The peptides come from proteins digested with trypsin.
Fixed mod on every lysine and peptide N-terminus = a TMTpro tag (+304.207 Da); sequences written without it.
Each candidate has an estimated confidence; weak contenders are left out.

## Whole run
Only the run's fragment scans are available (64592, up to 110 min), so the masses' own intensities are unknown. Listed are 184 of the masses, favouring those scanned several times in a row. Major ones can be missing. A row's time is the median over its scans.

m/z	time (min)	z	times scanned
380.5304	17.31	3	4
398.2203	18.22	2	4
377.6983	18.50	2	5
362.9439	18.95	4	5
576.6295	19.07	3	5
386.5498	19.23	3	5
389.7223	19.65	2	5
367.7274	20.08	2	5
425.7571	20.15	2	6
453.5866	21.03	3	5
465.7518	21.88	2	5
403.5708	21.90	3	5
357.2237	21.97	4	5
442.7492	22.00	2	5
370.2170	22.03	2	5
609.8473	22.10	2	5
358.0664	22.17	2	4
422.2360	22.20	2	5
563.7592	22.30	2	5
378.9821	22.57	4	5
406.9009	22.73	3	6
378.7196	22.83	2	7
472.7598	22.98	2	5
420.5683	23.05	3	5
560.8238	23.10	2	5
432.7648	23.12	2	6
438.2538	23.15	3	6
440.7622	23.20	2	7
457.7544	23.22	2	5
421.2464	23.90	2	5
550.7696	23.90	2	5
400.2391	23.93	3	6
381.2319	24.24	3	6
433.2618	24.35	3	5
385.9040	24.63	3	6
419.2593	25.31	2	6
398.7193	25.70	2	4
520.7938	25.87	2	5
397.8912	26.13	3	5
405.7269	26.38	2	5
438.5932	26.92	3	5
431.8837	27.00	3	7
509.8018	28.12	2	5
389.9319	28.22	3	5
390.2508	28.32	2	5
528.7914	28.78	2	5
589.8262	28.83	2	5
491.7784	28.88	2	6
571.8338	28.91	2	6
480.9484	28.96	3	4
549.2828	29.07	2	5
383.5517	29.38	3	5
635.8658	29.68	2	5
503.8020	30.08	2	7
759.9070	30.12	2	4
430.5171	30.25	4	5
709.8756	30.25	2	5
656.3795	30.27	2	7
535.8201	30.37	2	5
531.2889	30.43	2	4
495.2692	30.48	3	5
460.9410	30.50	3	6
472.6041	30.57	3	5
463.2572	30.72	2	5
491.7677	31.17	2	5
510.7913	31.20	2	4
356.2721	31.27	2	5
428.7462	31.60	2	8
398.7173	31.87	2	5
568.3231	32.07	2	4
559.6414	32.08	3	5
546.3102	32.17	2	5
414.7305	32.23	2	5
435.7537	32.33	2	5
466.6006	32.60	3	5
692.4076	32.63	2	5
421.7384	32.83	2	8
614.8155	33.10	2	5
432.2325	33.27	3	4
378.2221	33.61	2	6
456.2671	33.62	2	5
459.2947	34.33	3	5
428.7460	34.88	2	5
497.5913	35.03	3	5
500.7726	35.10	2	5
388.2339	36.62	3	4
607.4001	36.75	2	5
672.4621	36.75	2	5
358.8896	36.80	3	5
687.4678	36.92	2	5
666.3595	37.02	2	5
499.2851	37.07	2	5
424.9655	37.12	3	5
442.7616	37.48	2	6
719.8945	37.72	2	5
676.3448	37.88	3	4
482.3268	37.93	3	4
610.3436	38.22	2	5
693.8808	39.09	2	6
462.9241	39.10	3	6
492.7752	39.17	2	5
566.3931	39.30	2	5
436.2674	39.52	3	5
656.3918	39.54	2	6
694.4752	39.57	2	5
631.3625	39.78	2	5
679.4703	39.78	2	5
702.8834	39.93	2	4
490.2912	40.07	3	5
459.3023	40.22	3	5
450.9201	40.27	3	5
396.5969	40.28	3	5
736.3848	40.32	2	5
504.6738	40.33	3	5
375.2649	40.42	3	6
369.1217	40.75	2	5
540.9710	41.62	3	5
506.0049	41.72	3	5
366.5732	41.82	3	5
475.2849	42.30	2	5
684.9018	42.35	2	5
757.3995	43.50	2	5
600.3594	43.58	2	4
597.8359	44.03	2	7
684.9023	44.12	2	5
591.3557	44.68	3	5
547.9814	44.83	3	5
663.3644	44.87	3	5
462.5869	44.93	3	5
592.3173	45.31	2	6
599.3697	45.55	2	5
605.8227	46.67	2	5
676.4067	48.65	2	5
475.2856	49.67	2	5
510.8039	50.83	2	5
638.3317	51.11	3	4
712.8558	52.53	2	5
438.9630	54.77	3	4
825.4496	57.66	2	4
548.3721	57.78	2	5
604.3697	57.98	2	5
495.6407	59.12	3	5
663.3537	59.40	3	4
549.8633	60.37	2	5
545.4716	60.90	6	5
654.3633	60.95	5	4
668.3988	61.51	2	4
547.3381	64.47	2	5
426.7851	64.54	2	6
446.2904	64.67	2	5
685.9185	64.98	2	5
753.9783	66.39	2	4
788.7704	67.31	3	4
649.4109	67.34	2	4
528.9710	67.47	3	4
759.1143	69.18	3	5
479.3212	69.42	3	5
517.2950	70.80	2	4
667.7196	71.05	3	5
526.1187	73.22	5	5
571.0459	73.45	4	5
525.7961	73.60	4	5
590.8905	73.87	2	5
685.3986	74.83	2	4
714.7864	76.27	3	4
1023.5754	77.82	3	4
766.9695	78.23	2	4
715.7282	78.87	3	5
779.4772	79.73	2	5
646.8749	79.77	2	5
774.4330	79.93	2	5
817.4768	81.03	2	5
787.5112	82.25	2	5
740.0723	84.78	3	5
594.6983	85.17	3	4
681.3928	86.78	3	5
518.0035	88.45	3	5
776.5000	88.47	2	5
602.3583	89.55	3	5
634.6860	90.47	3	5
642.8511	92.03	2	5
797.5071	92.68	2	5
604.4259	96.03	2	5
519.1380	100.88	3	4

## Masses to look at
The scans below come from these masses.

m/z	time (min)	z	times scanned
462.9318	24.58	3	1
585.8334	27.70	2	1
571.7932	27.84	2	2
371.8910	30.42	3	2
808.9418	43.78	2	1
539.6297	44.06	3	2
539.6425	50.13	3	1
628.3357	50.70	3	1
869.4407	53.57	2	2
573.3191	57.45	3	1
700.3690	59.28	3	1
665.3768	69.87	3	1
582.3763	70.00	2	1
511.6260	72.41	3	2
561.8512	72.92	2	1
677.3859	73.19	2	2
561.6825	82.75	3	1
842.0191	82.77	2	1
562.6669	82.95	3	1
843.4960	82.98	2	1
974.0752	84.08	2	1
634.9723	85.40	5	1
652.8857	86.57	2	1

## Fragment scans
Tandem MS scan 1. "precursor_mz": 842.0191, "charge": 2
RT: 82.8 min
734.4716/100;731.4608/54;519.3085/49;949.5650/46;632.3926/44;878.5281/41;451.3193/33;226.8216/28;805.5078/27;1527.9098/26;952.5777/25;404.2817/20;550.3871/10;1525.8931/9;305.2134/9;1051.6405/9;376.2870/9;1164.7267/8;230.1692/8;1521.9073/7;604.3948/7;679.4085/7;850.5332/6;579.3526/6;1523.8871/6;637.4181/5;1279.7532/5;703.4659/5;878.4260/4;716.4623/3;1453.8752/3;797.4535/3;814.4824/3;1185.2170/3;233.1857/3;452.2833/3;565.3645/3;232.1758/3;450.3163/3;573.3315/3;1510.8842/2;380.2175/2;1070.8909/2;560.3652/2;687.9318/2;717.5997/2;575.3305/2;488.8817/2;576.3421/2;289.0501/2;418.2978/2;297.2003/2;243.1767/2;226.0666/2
Explained peaks: 451.3193 y(1) +K; 550.3871 y(2) +V; 637.4181 y(3) +S; 734.4716 y(4) +P; 805.5078 y(5) +A; 952.5777 y(6) +F; 1051.6405 y(7) +V; 1164.7267 y(8) +L; 1279.7532 y(9) +D; 404.2817 b(1) +V; 519.3085 b(2) +D; 632.3926 b(3) +L; 731.4608 b(4) +V; 878.5281 b(5) +F; 949.5650 b(6) +A; 716.4623 y(4)-18; 376.2870 a(1); 604.3948 a(3); 703.4659 a(4); 850.5332 a(5); 305.2134 cleaved tag
Peptide matches:
1. VDLVFAPSVK	very strong, 99%

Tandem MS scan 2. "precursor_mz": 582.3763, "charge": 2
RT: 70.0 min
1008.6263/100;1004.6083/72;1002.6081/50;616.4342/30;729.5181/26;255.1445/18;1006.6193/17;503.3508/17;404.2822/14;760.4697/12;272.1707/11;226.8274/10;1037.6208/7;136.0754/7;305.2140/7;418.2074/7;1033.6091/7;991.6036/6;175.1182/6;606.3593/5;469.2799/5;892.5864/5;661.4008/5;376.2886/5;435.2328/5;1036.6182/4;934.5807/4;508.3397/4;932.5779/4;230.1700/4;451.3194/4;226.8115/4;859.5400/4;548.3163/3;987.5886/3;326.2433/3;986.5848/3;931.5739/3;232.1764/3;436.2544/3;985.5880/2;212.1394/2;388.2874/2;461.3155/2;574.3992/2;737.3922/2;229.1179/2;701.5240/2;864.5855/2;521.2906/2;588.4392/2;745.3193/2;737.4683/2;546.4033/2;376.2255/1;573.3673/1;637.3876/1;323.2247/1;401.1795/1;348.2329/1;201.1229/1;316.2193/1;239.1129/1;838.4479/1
Explained peaks: 175.1182 y(1) +R; 272.1707 y(2) +P; 435.2328 y(3) +Y; 548.3163 y(4) +L; 661.4008 y(5) +I; 760.4697 y(6) +V; 404.2822 b(1) +V; 503.3508 b(2) +V; 616.4342 b(3) +I; 729.5181 b(4) +L; 892.5864 b(5) +Y; 255.1445 y(2)-17; 418.2074 y(3)-17; 376.2886 a(1); 588.4392 a(3); 701.5240 a(4); 864.5855 a(5); 573.3673 parent-18(2+); 326.2433 VIL internal; 136.0754 immonium Y; 305.2140 cleaved tag
Peptide matches:
1. VVILYPR	very strong, 99%

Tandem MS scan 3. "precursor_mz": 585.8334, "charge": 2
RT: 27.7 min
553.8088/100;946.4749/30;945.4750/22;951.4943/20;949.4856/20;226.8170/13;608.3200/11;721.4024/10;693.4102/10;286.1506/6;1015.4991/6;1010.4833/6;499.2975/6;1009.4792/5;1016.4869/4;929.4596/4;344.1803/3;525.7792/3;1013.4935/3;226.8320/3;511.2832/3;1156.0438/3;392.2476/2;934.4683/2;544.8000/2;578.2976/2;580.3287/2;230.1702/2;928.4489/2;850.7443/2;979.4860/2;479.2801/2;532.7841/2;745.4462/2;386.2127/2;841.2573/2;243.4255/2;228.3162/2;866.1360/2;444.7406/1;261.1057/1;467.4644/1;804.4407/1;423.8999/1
Explained peaks: none made
Peptide matches: unidentified

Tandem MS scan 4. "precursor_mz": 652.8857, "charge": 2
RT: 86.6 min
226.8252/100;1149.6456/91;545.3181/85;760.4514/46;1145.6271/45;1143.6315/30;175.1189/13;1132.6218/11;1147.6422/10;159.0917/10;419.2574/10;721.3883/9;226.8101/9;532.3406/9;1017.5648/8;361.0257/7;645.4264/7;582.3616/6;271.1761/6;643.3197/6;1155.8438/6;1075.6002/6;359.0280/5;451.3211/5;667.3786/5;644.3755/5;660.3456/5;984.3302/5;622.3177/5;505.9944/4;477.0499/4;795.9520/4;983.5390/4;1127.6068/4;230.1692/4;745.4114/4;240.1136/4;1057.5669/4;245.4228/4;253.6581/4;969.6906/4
Explained peaks: 175.1189 y(1) +R; 545.3181 y(4) +WAL; 660.3456 y(5) +D; 419.2574 b(1) +N; 532.3406 b(2) +I; 645.4264 b(3) +L; 760.4514 b(4) +D; 1017.5648 b(6) +WA; 271.1761 y(2)-17; 643.3197 y(5)-17; 644.3755 parent-17(2+); 159.0917 immonium W
Peptide matches:
1. NILDWALR	very strong, 99%

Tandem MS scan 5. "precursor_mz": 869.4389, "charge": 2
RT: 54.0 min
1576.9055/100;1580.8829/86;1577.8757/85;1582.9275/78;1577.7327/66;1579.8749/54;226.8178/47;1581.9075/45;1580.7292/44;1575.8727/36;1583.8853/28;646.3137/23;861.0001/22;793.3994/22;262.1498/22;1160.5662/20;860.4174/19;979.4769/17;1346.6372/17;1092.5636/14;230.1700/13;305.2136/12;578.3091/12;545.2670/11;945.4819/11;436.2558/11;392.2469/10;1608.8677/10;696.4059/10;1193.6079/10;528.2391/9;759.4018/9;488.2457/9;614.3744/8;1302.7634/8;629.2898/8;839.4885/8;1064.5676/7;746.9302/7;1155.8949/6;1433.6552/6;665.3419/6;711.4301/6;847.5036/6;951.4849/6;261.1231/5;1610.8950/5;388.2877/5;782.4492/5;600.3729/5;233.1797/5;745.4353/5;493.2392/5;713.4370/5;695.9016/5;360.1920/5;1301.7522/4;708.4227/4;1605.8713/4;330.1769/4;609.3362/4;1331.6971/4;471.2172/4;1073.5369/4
Explained peaks: 262.1498 y(2) +SR; 488.2457 y(4) +PE; 545.2670 y(5) +G; 646.3137 y(6) +T; 759.4018 y(7) +I; 945.4819 y(8) +W; 1073.5369 y(9) +Q; 1160.5662 y(10) +S; 1346.6372 y(12) +GE; 392.2469 b(1) +S; 578.3091 b(3) +GE; 665.3419 b(4) +S; 793.3994 b(5) +Q; 979.4769 b(6) +W; 1092.5636 b(7) +I; 1193.6079 b(8) +T; 471.2172 y(4)-17; 528.2391 y(5)-17; 629.2898 y(6)-17; 951.4849 a(6); 1064.5676 a(7); 305.2136 cleaved tag
Peptide matches:
1. SGESQWITGPESR	very strong, 99%

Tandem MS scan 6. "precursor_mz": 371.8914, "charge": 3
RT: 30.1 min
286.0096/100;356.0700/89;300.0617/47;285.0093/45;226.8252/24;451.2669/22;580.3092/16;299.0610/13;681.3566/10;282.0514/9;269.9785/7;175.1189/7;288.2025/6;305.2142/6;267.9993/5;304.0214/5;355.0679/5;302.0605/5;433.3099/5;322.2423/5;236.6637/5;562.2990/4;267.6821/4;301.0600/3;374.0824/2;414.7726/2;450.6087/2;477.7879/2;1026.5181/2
Explained peaks: none made
Peptide matches: unidentified

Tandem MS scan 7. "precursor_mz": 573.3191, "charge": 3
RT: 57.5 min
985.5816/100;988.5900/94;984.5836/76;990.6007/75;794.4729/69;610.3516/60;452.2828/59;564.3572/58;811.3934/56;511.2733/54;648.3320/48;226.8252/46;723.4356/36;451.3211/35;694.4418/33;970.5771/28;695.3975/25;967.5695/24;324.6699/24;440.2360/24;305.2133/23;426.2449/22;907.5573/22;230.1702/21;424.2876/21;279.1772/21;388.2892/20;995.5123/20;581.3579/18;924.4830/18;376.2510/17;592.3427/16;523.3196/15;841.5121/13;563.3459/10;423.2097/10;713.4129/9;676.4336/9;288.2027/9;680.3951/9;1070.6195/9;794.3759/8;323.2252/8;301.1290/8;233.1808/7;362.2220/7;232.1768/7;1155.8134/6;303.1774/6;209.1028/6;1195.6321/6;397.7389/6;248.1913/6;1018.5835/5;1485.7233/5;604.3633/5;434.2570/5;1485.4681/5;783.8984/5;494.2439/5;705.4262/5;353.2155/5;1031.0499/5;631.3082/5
Explained peaks: 303.1774 y(2) +QR; 440.2360 y(3) +H; 511.2733 y(4) +A; 648.3320 y(5) +H; 324.6699 y(5)(2+); 811.3934 y(6) +Y; 924.4830 y(7) +I; 995.5123 y(8) +A; 1195.6321 y(10) +SL; 376.2510 b(1) +A; 523.3196 b(2) +F; 610.3516 b(3) +S; 723.4356 b(4) +L; 794.4729 b(5) +A; 907.5573 b(6) +I; 1070.6195 b(7) +Y; 423.2097 y(3)-17; 494.2439 y(4)-17; 631.3082 y(5)-17; 794.3759 y(6)-17; 592.3427 b(3)-18; 705.4262 b(4)-18; 305.2133 cleaved tag
Peptide matches:
1. AFSLAIYHAHQR	very strong, 99%

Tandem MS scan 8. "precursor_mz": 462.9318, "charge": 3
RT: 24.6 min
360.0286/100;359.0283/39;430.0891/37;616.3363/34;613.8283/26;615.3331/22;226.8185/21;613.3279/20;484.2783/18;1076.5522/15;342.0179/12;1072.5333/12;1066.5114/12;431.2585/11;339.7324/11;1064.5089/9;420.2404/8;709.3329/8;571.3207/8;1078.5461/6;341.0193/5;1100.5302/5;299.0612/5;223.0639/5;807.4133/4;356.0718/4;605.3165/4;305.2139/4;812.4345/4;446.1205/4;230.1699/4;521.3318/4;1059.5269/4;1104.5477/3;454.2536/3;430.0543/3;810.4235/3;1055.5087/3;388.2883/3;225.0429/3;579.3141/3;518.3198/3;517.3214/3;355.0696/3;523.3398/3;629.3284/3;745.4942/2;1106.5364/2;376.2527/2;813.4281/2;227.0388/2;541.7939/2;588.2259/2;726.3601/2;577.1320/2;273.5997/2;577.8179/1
Explained peaks: 339.7324 y(3)(2+) +KAR; 484.2783 y(6)(2+) +SSD; 420.2404 b(1) +D; 709.3329 b(4) +SSD; 571.3207 b(5)(2+) +K; 305.2139 cleaved tag
Peptide matches:
1. DSSDKAR	moderate, 75%
2. none of these	very weak, 25%

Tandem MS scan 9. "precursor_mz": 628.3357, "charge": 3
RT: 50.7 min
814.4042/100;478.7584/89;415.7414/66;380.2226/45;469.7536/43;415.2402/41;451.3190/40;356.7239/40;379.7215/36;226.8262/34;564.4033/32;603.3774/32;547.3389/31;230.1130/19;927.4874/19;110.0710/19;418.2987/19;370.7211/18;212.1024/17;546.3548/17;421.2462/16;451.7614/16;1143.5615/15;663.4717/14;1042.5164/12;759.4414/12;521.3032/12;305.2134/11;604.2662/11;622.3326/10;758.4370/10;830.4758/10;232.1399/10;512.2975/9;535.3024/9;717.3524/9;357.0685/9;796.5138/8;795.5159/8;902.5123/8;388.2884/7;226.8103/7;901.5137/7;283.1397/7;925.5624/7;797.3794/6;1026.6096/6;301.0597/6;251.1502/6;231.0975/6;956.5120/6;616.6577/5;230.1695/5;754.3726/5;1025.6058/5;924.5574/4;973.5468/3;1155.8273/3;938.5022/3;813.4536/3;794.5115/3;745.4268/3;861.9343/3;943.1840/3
Explained peaks: 232.1399 y(2) +GR; 604.2662 y(5) +NEE; 717.3524 y(6) +L; 814.4042 y(7) +P; 927.4874 y(8) +I; 1042.5164 y(9) +D; 1143.5615 y(10) +T; 418.2987 b(1) +L; 546.3548 b(2) +Q; 603.3774 b(3) +G; 370.7211 b(4)(2+) +H; 421.2462 b(5)(2+) +T; 956.5120 b(6) +D; 478.7584 b(6)(2+); 535.3024 b(7)(2+) +I; 797.3794 y(7)-17; 938.5022 b(6)-18; 469.7536 b(6)-18(2+); 622.3326 parent-18(3+); 110.0710 immonium H; 305.2134 cleaved tag
Peptide matches:
1. LQGHTDIPLNEEGR	very strong, 99%

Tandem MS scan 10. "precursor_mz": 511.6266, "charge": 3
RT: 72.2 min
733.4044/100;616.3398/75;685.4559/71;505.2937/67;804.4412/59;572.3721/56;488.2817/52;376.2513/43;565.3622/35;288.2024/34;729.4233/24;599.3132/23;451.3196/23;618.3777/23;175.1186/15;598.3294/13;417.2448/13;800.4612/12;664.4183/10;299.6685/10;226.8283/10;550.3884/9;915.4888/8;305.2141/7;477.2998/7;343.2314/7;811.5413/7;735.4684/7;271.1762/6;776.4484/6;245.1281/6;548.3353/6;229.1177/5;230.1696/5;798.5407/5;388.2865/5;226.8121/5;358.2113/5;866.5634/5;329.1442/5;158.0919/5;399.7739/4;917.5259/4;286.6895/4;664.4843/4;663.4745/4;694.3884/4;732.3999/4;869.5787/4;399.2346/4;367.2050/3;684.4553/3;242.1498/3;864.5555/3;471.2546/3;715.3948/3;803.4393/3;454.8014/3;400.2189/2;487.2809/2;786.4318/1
Explained peaks: 175.1186 y(1) +R; 288.2024 y(2) +I; 417.2448 y(3) +E; 488.2817 y(4) +A; 616.3398 y(5) +Q; 729.4233 y(6) +L; 800.4612 y(7) +A; 915.4888 y(8) +D; 376.2513 b(1) +A; 505.2937 b(2) +E; 618.3777 b(3) +L; 733.4044 b(4) +D; 804.4412 b(5) +A; 917.5259 b(6) +L; 158.0919 y(1)-17; 271.1762 y(2)-17; 399.2346 y(3)-18; 400.2189 y(3)-17; 471.2546 y(4)-17; 598.3294 y(5)-18; 599.3132 y(5)-17; 299.6685 y(5)-18(2+); 487.2809 b(2)-18; 715.3948 b(4)-18; 786.4318 b(5)-18; 477.2998 a(2); 776.4484 a(5); 229.1177 LD internal; 242.1498 LQ internal; 329.1442 QAE internal; 305.2141 cleaved tag
Peptide matches:
1. AELDALQAEIR	very strong, 99%
Likely co-fragmented peptide: APVILAVNK (3+, m/z 511.67): 451.3196 y(1); 565.3622 y(2); 572.3721 b(3); 685.4559 b(4); 735.4684 y(4); 798.5407 b(5); 869.5787 b(6)

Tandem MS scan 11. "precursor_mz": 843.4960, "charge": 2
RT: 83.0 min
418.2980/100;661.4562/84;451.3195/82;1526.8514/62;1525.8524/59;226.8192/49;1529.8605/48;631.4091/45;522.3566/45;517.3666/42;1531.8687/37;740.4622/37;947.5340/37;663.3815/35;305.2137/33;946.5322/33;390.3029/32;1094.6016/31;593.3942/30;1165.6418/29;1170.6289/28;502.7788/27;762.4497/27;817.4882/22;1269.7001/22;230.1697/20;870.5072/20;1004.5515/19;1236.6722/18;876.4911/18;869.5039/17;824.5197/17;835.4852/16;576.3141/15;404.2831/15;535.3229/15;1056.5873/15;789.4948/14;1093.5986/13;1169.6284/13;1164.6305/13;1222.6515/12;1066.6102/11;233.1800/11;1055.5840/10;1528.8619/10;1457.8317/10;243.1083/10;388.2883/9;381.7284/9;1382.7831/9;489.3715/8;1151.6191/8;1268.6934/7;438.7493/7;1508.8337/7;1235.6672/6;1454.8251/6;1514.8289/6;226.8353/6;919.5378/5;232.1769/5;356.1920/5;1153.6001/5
Explained peaks: 451.3195 y(1) +K; 522.3566 y(2) +A; 593.3942 y(3) +A; 740.4622 y(4) +F; 869.5039 y(5) +E; 1055.5840 y(6) +W; 1169.6284 y(7) +N; 1268.6934 y(8) +V; 418.2980 b(1) +L; 517.3666 b(2) +V; 631.4091 b(3) +N; 817.4882 b(4) +W; 946.5322 b(5) +E; 1093.5986 b(6) +F; 1164.6305 b(7) +A; 1235.6672 b(8) +A; 1151.6191 y(7)-18; 576.3141 y(7)-18(2+); 390.3029 a(1); 489.3715 a(2); 789.4948 a(4); 305.2137 cleaved tag; 947.5340 b(5)+i
Peptide matches:
1. LVNWEFAAK	very strong, 99%
Likely co-fragmented peptide: VMQVNQFAQLNQYPLK (3+, m/z 843.81): 535.3229 b(2); 661.4562 y(3); 663.3815 b(3); 762.4497 b(4); 824.5197 y(4); 876.4911 b(5); 1004.5515 b(6); 1222.6515 b(8)

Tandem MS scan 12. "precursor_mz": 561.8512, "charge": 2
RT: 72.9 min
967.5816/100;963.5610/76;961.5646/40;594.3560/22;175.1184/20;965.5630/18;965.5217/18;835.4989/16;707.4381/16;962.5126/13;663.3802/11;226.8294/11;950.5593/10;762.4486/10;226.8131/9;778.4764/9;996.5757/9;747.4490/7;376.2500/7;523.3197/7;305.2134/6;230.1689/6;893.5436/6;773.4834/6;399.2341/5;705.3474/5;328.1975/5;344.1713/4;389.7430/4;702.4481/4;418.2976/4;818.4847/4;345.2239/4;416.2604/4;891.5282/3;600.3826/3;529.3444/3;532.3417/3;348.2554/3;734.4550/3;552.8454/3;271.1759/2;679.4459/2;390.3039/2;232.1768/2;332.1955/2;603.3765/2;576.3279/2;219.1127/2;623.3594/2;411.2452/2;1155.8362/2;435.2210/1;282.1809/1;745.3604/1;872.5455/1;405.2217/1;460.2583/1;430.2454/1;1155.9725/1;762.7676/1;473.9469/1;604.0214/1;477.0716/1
Explained peaks: 175.1184 y(1) +R; 345.2239 y(3) +GL; 416.2604 y(4) +A; 529.3444 y(5) +L; 600.3826 y(6) +A; 747.4490 y(7) +F; 376.2500 b(1) +A; 523.3197 b(2) +F; 594.3560 b(3) +A; 707.4381 b(4) +L; 778.4764 b(5) +A; 835.4989 b(6) +G; 271.1759 y(2)-17; 328.1975 y(3)-17; 399.2341 y(4)-17; 348.2554 a(1); 679.4459 a(4); 552.8454 parent-18(2+); 332.1955 FAL internal; 305.2134 cleaved tag
Peptide matches:
1. AFALAGLR	very strong, 99%

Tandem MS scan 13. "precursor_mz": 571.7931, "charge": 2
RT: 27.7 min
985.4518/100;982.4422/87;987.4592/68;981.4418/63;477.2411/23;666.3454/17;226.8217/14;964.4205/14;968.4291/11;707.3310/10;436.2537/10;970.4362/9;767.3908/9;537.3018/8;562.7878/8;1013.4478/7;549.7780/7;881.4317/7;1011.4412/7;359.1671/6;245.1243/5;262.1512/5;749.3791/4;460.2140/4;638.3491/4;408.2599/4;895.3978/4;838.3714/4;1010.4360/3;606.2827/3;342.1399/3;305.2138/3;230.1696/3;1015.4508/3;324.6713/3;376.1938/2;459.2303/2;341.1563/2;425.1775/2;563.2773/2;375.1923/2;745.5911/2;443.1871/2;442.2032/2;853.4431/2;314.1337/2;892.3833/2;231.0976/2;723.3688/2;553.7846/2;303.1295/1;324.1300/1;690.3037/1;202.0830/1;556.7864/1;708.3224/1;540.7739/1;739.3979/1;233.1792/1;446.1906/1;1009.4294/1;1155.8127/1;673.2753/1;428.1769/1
Explained peaks: 262.1512 y(2) +SR; 376.1938 y(3) +N; 477.2411 y(4) +T; 606.2827 y(5) +E; 707.3310 y(6) +T; 436.2537 b(1) +M; 537.3018 b(2) +T; 666.3454 b(3) +E; 767.3908 b(4) +T; 881.4317 b(5) +N; 245.1243 y(2)-17; 359.1671 y(3)-17; 459.2303 y(4)-18; 460.2140 y(4)-17; 690.3037 y(6)-17; 749.3791 b(4)-18; 408.2599 a(1); 638.3491 a(3); 739.3979 a(4); 853.4431 a(5); 562.7878 parent-18(2+); 563.2773 parent-17(2+); 303.1295 TNS internal; 446.1906 TETN internal; 305.2138 cleaved tag
Peptide matches:
1. MTETNSR	very strong, 98%

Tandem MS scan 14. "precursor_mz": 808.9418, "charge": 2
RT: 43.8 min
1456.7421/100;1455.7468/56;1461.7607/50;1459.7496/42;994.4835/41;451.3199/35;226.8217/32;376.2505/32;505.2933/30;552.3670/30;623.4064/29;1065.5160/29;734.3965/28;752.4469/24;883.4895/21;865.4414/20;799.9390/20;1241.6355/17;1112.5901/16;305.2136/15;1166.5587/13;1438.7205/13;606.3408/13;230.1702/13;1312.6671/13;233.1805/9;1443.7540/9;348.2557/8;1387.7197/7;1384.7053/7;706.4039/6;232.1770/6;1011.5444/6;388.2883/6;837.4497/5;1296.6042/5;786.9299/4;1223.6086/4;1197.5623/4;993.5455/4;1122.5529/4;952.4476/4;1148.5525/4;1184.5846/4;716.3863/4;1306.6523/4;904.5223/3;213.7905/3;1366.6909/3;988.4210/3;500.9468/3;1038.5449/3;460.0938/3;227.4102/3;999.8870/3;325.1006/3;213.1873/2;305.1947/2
Explained peaks: 451.3199 y(1) +K; 552.3670 y(2) +T; 623.4064 y(3) +A; 752.4469 y(4) +E; 883.4895 y(5) +M; 1011.5444 y(6) +Q; 1112.5901 y(7) +T; 1241.6355 y(8) +E; 376.2505 b(1) +A; 505.2933 b(2) +E; 606.3408 b(3) +T; 734.3965 b(4) +Q; 865.4414 b(5) +M; 994.4835 b(6) +E; 1065.5160 b(7) +A; 1166.5587 b(8) +T; 716.3863 b(4)-18; 1148.5525 b(8)-18; 348.2557 a(1); 706.4039 a(4); 837.4497 a(5); 799.9390 parent-18(2+); 305.2136 cleaved tag
Peptide matches:
1. AETQMEATK	very strong, 99%

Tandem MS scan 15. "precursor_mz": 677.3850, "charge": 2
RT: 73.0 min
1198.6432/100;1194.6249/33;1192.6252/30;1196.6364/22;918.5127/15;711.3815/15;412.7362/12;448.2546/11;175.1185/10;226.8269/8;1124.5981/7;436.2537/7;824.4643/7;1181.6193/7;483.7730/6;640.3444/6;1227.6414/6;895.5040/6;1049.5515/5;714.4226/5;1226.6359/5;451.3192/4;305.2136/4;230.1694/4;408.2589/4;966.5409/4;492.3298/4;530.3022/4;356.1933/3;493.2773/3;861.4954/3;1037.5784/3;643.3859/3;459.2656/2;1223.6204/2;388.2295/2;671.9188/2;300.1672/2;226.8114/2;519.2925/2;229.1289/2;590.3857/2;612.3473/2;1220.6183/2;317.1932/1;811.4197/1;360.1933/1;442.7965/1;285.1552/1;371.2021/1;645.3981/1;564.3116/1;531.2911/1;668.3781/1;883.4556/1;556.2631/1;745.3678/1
Explained peaks: 175.1185 y(1) +R; 317.1932 y(3) +AA; 388.2295 y(4) +A; 459.2656 y(5) +A; 530.3022 y(6) +A; 643.3859 y(7) +I; 714.4226 y(8) +A; 861.4954 y(9) +F; 918.5127 y(10) +G; 436.2537 b(1) +M; 493.2773 b(2) +G; 640.3444 b(3) +F; 711.3815 b(4) +A; 824.4643 b(5) +I; 895.5040 b(6) +A; 966.5409 b(7) +A; 1037.5784 b(8) +A; 229.1289 y(2)-17; 300.1672 y(3)-17; 371.2021 y(4)-17; 408.2589 a(1); 612.3473 a(3); 668.3781 parent-18(2+); 285.1552 AAAA internal; 305.2136 cleaved tag
Peptide matches:
1. MGFAIAAAAAR	very strong, 99%

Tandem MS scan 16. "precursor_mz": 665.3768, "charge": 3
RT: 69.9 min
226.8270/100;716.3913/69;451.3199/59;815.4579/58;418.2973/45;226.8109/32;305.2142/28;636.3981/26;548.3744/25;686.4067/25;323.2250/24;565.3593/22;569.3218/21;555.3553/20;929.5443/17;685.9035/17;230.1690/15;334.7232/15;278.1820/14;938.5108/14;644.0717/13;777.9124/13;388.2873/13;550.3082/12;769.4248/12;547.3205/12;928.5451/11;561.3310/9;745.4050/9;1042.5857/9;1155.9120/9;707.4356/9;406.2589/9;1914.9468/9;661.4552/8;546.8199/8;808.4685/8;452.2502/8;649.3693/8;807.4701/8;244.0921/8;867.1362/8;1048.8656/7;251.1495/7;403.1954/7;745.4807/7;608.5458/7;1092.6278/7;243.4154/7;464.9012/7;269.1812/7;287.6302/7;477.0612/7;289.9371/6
Explained peaks: 451.3199 y(1) +K; 565.3593 y(2) +N; 636.3981 y(3) +A; 707.4356 y(4) +A; 406.2589 b(1) +T; 569.3218 b(2) +Y; 716.3913 b(3) +F; 815.4579 b(4) +V; 928.5451 b(5) +L; 1042.5857 b(6) +N; 305.2142 cleaved tag
Peptide matches:
1. TYFVLNGTSAANK	very strong, 99%

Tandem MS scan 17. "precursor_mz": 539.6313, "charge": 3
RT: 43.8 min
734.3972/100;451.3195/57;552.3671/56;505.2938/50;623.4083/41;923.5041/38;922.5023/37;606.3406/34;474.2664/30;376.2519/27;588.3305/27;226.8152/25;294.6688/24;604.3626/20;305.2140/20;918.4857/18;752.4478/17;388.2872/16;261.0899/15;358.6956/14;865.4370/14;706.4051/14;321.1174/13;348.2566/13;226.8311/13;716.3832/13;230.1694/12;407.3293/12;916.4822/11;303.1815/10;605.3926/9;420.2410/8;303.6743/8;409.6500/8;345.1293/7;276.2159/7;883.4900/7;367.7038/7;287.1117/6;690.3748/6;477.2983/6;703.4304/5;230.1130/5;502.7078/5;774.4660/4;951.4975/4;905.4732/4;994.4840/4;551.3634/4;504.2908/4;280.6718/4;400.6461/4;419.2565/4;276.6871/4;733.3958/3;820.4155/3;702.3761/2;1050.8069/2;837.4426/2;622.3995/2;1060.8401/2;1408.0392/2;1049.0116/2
The same neutral mass as scan 14, at another charge and at about the same time. Recurring here: scan 14's b(4), b(5), b(6), y(1), y(2), y(3), y(4) and y(5).
Explained peaks: 451.3195 y(1) +K; 552.3671 y(2) +T; 276.6871 y(2)(2+); 623.4083 y(3) +A; 752.4478 y(4) +E; 883.4900 y(5) +M; 376.2519 b(1) +A; 505.2938 b(2) +E; 606.3406 b(3) +T; 734.3972 b(4) +Q; 865.4370 b(5) +M; 994.4840 b(6) +E; 605.3926 y(3)-18; 588.3305 b(3)-18; 716.3832 b(4)-18; 348.2566 a(1); 477.2983 a(2); 706.4051 a(4); 837.4426 a(5); 230.1130 TQ internal; 261.0899 ME internal; 305.2140 cleaved tag
Peptide matches:
1. AETQMEATK	very strong, 99%

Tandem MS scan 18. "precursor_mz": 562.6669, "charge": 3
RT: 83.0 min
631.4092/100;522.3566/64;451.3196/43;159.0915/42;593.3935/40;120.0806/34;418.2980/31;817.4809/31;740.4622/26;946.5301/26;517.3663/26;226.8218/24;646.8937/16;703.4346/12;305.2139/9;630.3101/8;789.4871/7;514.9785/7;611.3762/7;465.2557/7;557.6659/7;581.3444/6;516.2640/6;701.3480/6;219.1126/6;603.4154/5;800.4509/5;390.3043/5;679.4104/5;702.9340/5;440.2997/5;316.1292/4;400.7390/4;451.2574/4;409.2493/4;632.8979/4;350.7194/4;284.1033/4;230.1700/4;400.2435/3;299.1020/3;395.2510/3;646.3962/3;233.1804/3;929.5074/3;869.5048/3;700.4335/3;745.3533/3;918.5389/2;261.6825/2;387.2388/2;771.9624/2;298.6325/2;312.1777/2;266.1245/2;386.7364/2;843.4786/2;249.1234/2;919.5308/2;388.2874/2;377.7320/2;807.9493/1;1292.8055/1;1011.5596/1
Same neutral mass as scan 11, at another charge and at about the same time. The peaks in common include that scan's b(3), b(4), b(5), y(1), y(2), y(3), y(4) and y(5).
Explained peaks: 451.3196 y(1) +K; 522.3566 y(2) +A; 261.6825 y(2)(2+); 593.3935 y(3) +A; 740.4622 y(4) +F; 869.5048 y(5) +E; 418.2980 b(1) +L; 517.3663 b(2) +V; 631.4092 b(3) +N; 817.4809 b(4) +W; 946.5301 b(5) +E; 929.5074 b(5)-17; 390.3043 a(1); 603.4154 a(3); 918.5389 a(5); 219.1126 FA internal; 316.1292 WE internal; 120.0806 immonium F; 159.0915 immonium W; 305.2139 cleaved tag
Peptide matches:
1. LVNWEFAAK	very strong, 99%

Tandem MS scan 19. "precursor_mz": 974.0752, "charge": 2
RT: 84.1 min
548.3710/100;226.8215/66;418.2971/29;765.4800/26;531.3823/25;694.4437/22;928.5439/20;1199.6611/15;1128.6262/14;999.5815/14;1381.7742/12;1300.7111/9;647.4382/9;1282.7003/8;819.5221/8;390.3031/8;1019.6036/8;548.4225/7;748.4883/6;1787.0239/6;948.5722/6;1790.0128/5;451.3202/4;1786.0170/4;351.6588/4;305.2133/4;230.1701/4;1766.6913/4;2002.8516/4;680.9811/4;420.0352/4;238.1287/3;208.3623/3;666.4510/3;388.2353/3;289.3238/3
Explained peaks: 451.3202 y(1) +K; 548.3710 y(2) +P; 647.4382 y(3) +V; 748.4883 y(4) +T; 819.5221 y(5) +A; 948.5722 y(6) +E; 1019.6036 y(7) +A; 418.2971 b(1) +L; 531.3823 b(2) +L; 694.4437 b(3) +Y; 765.4800 b(4) +A; 928.5439 b(5) +Y; 999.5815 b(6) +A; 1128.6262 b(7) +E; 1199.6611 b(8) +A; 1300.7111 b(9) +T; 1282.7003 b(9)-18; 1381.7742 b(10)-18; 390.3031 a(1); 666.4510 a(3); 305.2133 cleaved tag
Peptide matches:
1. LLYAYAEATVPK	very strong, 99%

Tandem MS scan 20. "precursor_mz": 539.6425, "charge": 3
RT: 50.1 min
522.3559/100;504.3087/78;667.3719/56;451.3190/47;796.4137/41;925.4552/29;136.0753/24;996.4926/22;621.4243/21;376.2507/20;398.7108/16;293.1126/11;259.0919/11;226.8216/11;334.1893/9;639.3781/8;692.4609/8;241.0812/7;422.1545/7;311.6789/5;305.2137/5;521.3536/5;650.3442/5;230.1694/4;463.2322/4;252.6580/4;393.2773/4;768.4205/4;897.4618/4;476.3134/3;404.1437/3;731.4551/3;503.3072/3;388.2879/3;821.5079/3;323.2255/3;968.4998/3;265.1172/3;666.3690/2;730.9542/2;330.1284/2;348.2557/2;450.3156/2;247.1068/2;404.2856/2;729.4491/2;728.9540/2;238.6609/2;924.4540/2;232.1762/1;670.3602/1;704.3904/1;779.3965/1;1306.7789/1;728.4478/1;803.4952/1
Explained peaks: 451.3190 y(1) +K; 522.3559 y(2) +A; 621.4243 y(3) +V; 692.4609 y(4) +A; 821.5079 y(5) +E; 376.2507 b(1) +A; 504.3087 b(2) +Q; 667.3719 b(3) +Y; 796.4137 b(4) +E; 925.4552 b(5) +E; 996.4926 b(6) +A; 803.4952 y(5)-18; 650.3442 b(3)-17; 348.2557 a(1); 476.3134 a(2); 639.3781 a(3); 768.4205 a(4); 897.4618 a(5); 968.4998 a(6); 241.0812 EE-18 internal; 259.0919 EE internal; 265.1172 YE-28 internal; 293.1126 YE internal; 330.1284 EEA internal; 404.1437 YEE-18 internal; 422.1545 YEE internal; 136.0753 immonium Y; 305.2137 cleaved tag
Peptide matches:
1. AQYEEAVAK	very strong, 99%

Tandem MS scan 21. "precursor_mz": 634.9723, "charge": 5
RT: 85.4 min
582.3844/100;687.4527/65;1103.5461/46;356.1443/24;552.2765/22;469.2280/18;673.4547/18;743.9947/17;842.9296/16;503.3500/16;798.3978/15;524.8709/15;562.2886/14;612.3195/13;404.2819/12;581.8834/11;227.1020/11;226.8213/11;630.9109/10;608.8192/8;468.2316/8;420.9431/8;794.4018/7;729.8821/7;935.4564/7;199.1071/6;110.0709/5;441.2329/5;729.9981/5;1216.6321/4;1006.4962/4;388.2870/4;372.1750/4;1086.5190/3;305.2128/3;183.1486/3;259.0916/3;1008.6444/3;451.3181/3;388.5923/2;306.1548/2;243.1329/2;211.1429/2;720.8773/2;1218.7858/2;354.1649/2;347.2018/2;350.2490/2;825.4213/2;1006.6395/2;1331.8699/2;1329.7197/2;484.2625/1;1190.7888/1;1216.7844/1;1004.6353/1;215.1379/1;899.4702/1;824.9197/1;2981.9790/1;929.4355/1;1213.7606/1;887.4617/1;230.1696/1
Explained peaks: 347.2018 y(3) +TAR; 484.2625 y(4) +H; 612.3195 y(6) +AG; 798.3978 y(7) +W; 935.4564 y(8) +H; 468.2316 y(8)(2+); 1006.4962 y(9) +A; 1103.5461 y(10) +P; 552.2765 y(10)(2+); 1216.6321 y(11) +L; 608.8192 y(11)(2+); 1329.7197 y(12) +L; 729.8821 y(13)(2+) +E; 794.4018 y(14)(2+) +E; 842.9296 y(15)(2+) +P; 562.2886 y(15)(3+); 899.4702 y(16)(2+) +L; 404.2819 b(1) +V; 503.3500 b(2) +V; 524.8709 b(4)(2+) +LK; 582.3844 b(5)(2+) +D; 630.9109 b(6)(2+) +P; 687.4527 b(7)(2+) +L; 743.9947 b(8)(2+) +L; 1086.5190 y(10)-17; 720.8773 y(13)-18(2+); 183.1486 PL-28 internal; 199.1071 PE-28 internal; 211.1429 PL internal; 215.1379 EL-28 internal; 227.1020 PE internal; 243.1329 EL internal; 259.0916 EE internal; 306.1548 PAH internal; 354.1649 EEL-18 internal; 356.1443 PEE internal; 372.1750 EEL internal; 469.2280 LPEE internal; 110.0709 immonium H; 305.2128 cleaved tag
Peptide matches:
1. VVLKDPLLPEELLPAHWAGHTAR	very strong, 99%

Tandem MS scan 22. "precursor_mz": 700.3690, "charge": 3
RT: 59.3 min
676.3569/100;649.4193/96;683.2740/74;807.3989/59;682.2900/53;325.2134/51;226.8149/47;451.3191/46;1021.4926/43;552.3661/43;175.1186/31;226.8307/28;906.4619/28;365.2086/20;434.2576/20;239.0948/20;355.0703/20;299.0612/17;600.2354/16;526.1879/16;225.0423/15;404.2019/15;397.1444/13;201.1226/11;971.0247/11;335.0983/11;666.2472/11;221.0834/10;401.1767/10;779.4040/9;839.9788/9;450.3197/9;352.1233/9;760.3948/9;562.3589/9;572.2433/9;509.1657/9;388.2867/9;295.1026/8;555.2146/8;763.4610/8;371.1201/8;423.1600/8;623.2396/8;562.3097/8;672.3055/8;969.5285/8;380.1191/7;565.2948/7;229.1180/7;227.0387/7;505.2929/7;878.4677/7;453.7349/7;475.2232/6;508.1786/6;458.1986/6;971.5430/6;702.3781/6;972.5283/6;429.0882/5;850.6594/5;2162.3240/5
Explained peaks: 451.3191 y(1) +K; 552.3661 y(2) +T; 649.4193 y(3) +P; 325.2134 y(3)(2+); 763.4610 y(4) +N; 434.2576 b(1) +E; 505.2929 b(2) +A; 562.3097 b(3) +G; 676.3569 b(4) +N; 807.3989 b(5) +M; 906.4619 b(6) +V; 1021.4926 b(7) +D; 760.3948 y(11)-18(2+); 779.4040 a(5); 878.4677 a(6); 201.1226 DL-28 internal; 229.1180 DL internal
Peptide matches:
1. EAGNMVDLDSNPTK	very strong, 99%

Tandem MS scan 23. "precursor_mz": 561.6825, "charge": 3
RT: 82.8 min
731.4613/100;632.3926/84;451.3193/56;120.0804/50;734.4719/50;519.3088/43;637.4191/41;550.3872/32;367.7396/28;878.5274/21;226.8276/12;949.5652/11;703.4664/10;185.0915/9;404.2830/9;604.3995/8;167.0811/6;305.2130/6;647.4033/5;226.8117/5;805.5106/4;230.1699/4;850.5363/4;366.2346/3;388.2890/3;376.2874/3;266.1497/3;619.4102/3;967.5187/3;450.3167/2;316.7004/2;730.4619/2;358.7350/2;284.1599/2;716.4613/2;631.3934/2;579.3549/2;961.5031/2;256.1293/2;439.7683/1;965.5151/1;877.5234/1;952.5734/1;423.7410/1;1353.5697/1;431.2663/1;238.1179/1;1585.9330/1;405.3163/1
Same neutral mass as scan 1, at another charge and at about the same time. Recurring here: that scan's b(5), b(6), y(1), y(2), y(3), y(4), y(5) and y(6).
Explained peaks: 451.3193 y(1) +K; 550.3872 y(2) +V; 637.4191 y(3) +S; 734.4719 y(4) +P; 367.7396 y(4)(2+); 805.5106 y(5) +A; 952.5734 y(6) +F; 404.2830 b(1) +V; 519.3088 b(2) +D; 632.3926 b(3) +L; 731.4613 b(4) +V; 878.5274 b(5) +F; 949.5652 b(6) +A; 619.4102 y(3)-18; 716.4613 y(4)-18; 358.7350 y(4)-18(2+); 376.2874 a(1); 604.3995 a(3); 703.4664 a(4); 850.5363 a(5); 167.0811 PS-18 internal; 185.0915 PS internal; 238.1179 APS-18 internal; 256.1293 APS internal; 266.1497 PSV-18 internal; 284.1599 PSV internal; 431.2663 LVFA internal; 120.0804 immonium F; 305.2130 cleaved tag
Peptide matches:
1. VDLVFAPSVK	very strong, 99%

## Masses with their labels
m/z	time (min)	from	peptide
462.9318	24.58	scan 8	DSSDKAR (uncertain)
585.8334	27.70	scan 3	no label
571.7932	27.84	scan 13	MTETNSR
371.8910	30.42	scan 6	no label
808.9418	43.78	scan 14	AETQMEATK
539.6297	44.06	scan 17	AETQMEATK
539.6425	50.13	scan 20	AQYEEAVAK
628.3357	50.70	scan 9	LQGHTDIPLNEEGR
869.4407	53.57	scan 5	SGESQWITGPESR
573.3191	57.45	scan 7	AFSLAIYHAHQR
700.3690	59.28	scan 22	EAGNMVDLDSNPTK
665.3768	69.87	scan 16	TYFVLNGTSAANK
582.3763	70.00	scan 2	VVILYPR
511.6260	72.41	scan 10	AELDALQAEIR
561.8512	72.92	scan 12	AFALAGLR
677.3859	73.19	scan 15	MGFAIAAAAAR
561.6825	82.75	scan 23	VDLVFAPSVK
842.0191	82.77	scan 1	VDLVFAPSVK
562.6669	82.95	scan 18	LVNWEFAAK
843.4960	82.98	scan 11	LVNWEFAAK
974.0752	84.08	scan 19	LLYAYAEATVPK
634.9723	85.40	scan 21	VVLKDPLLPEELLPAHWAGHTAR
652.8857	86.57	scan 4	NILDWALR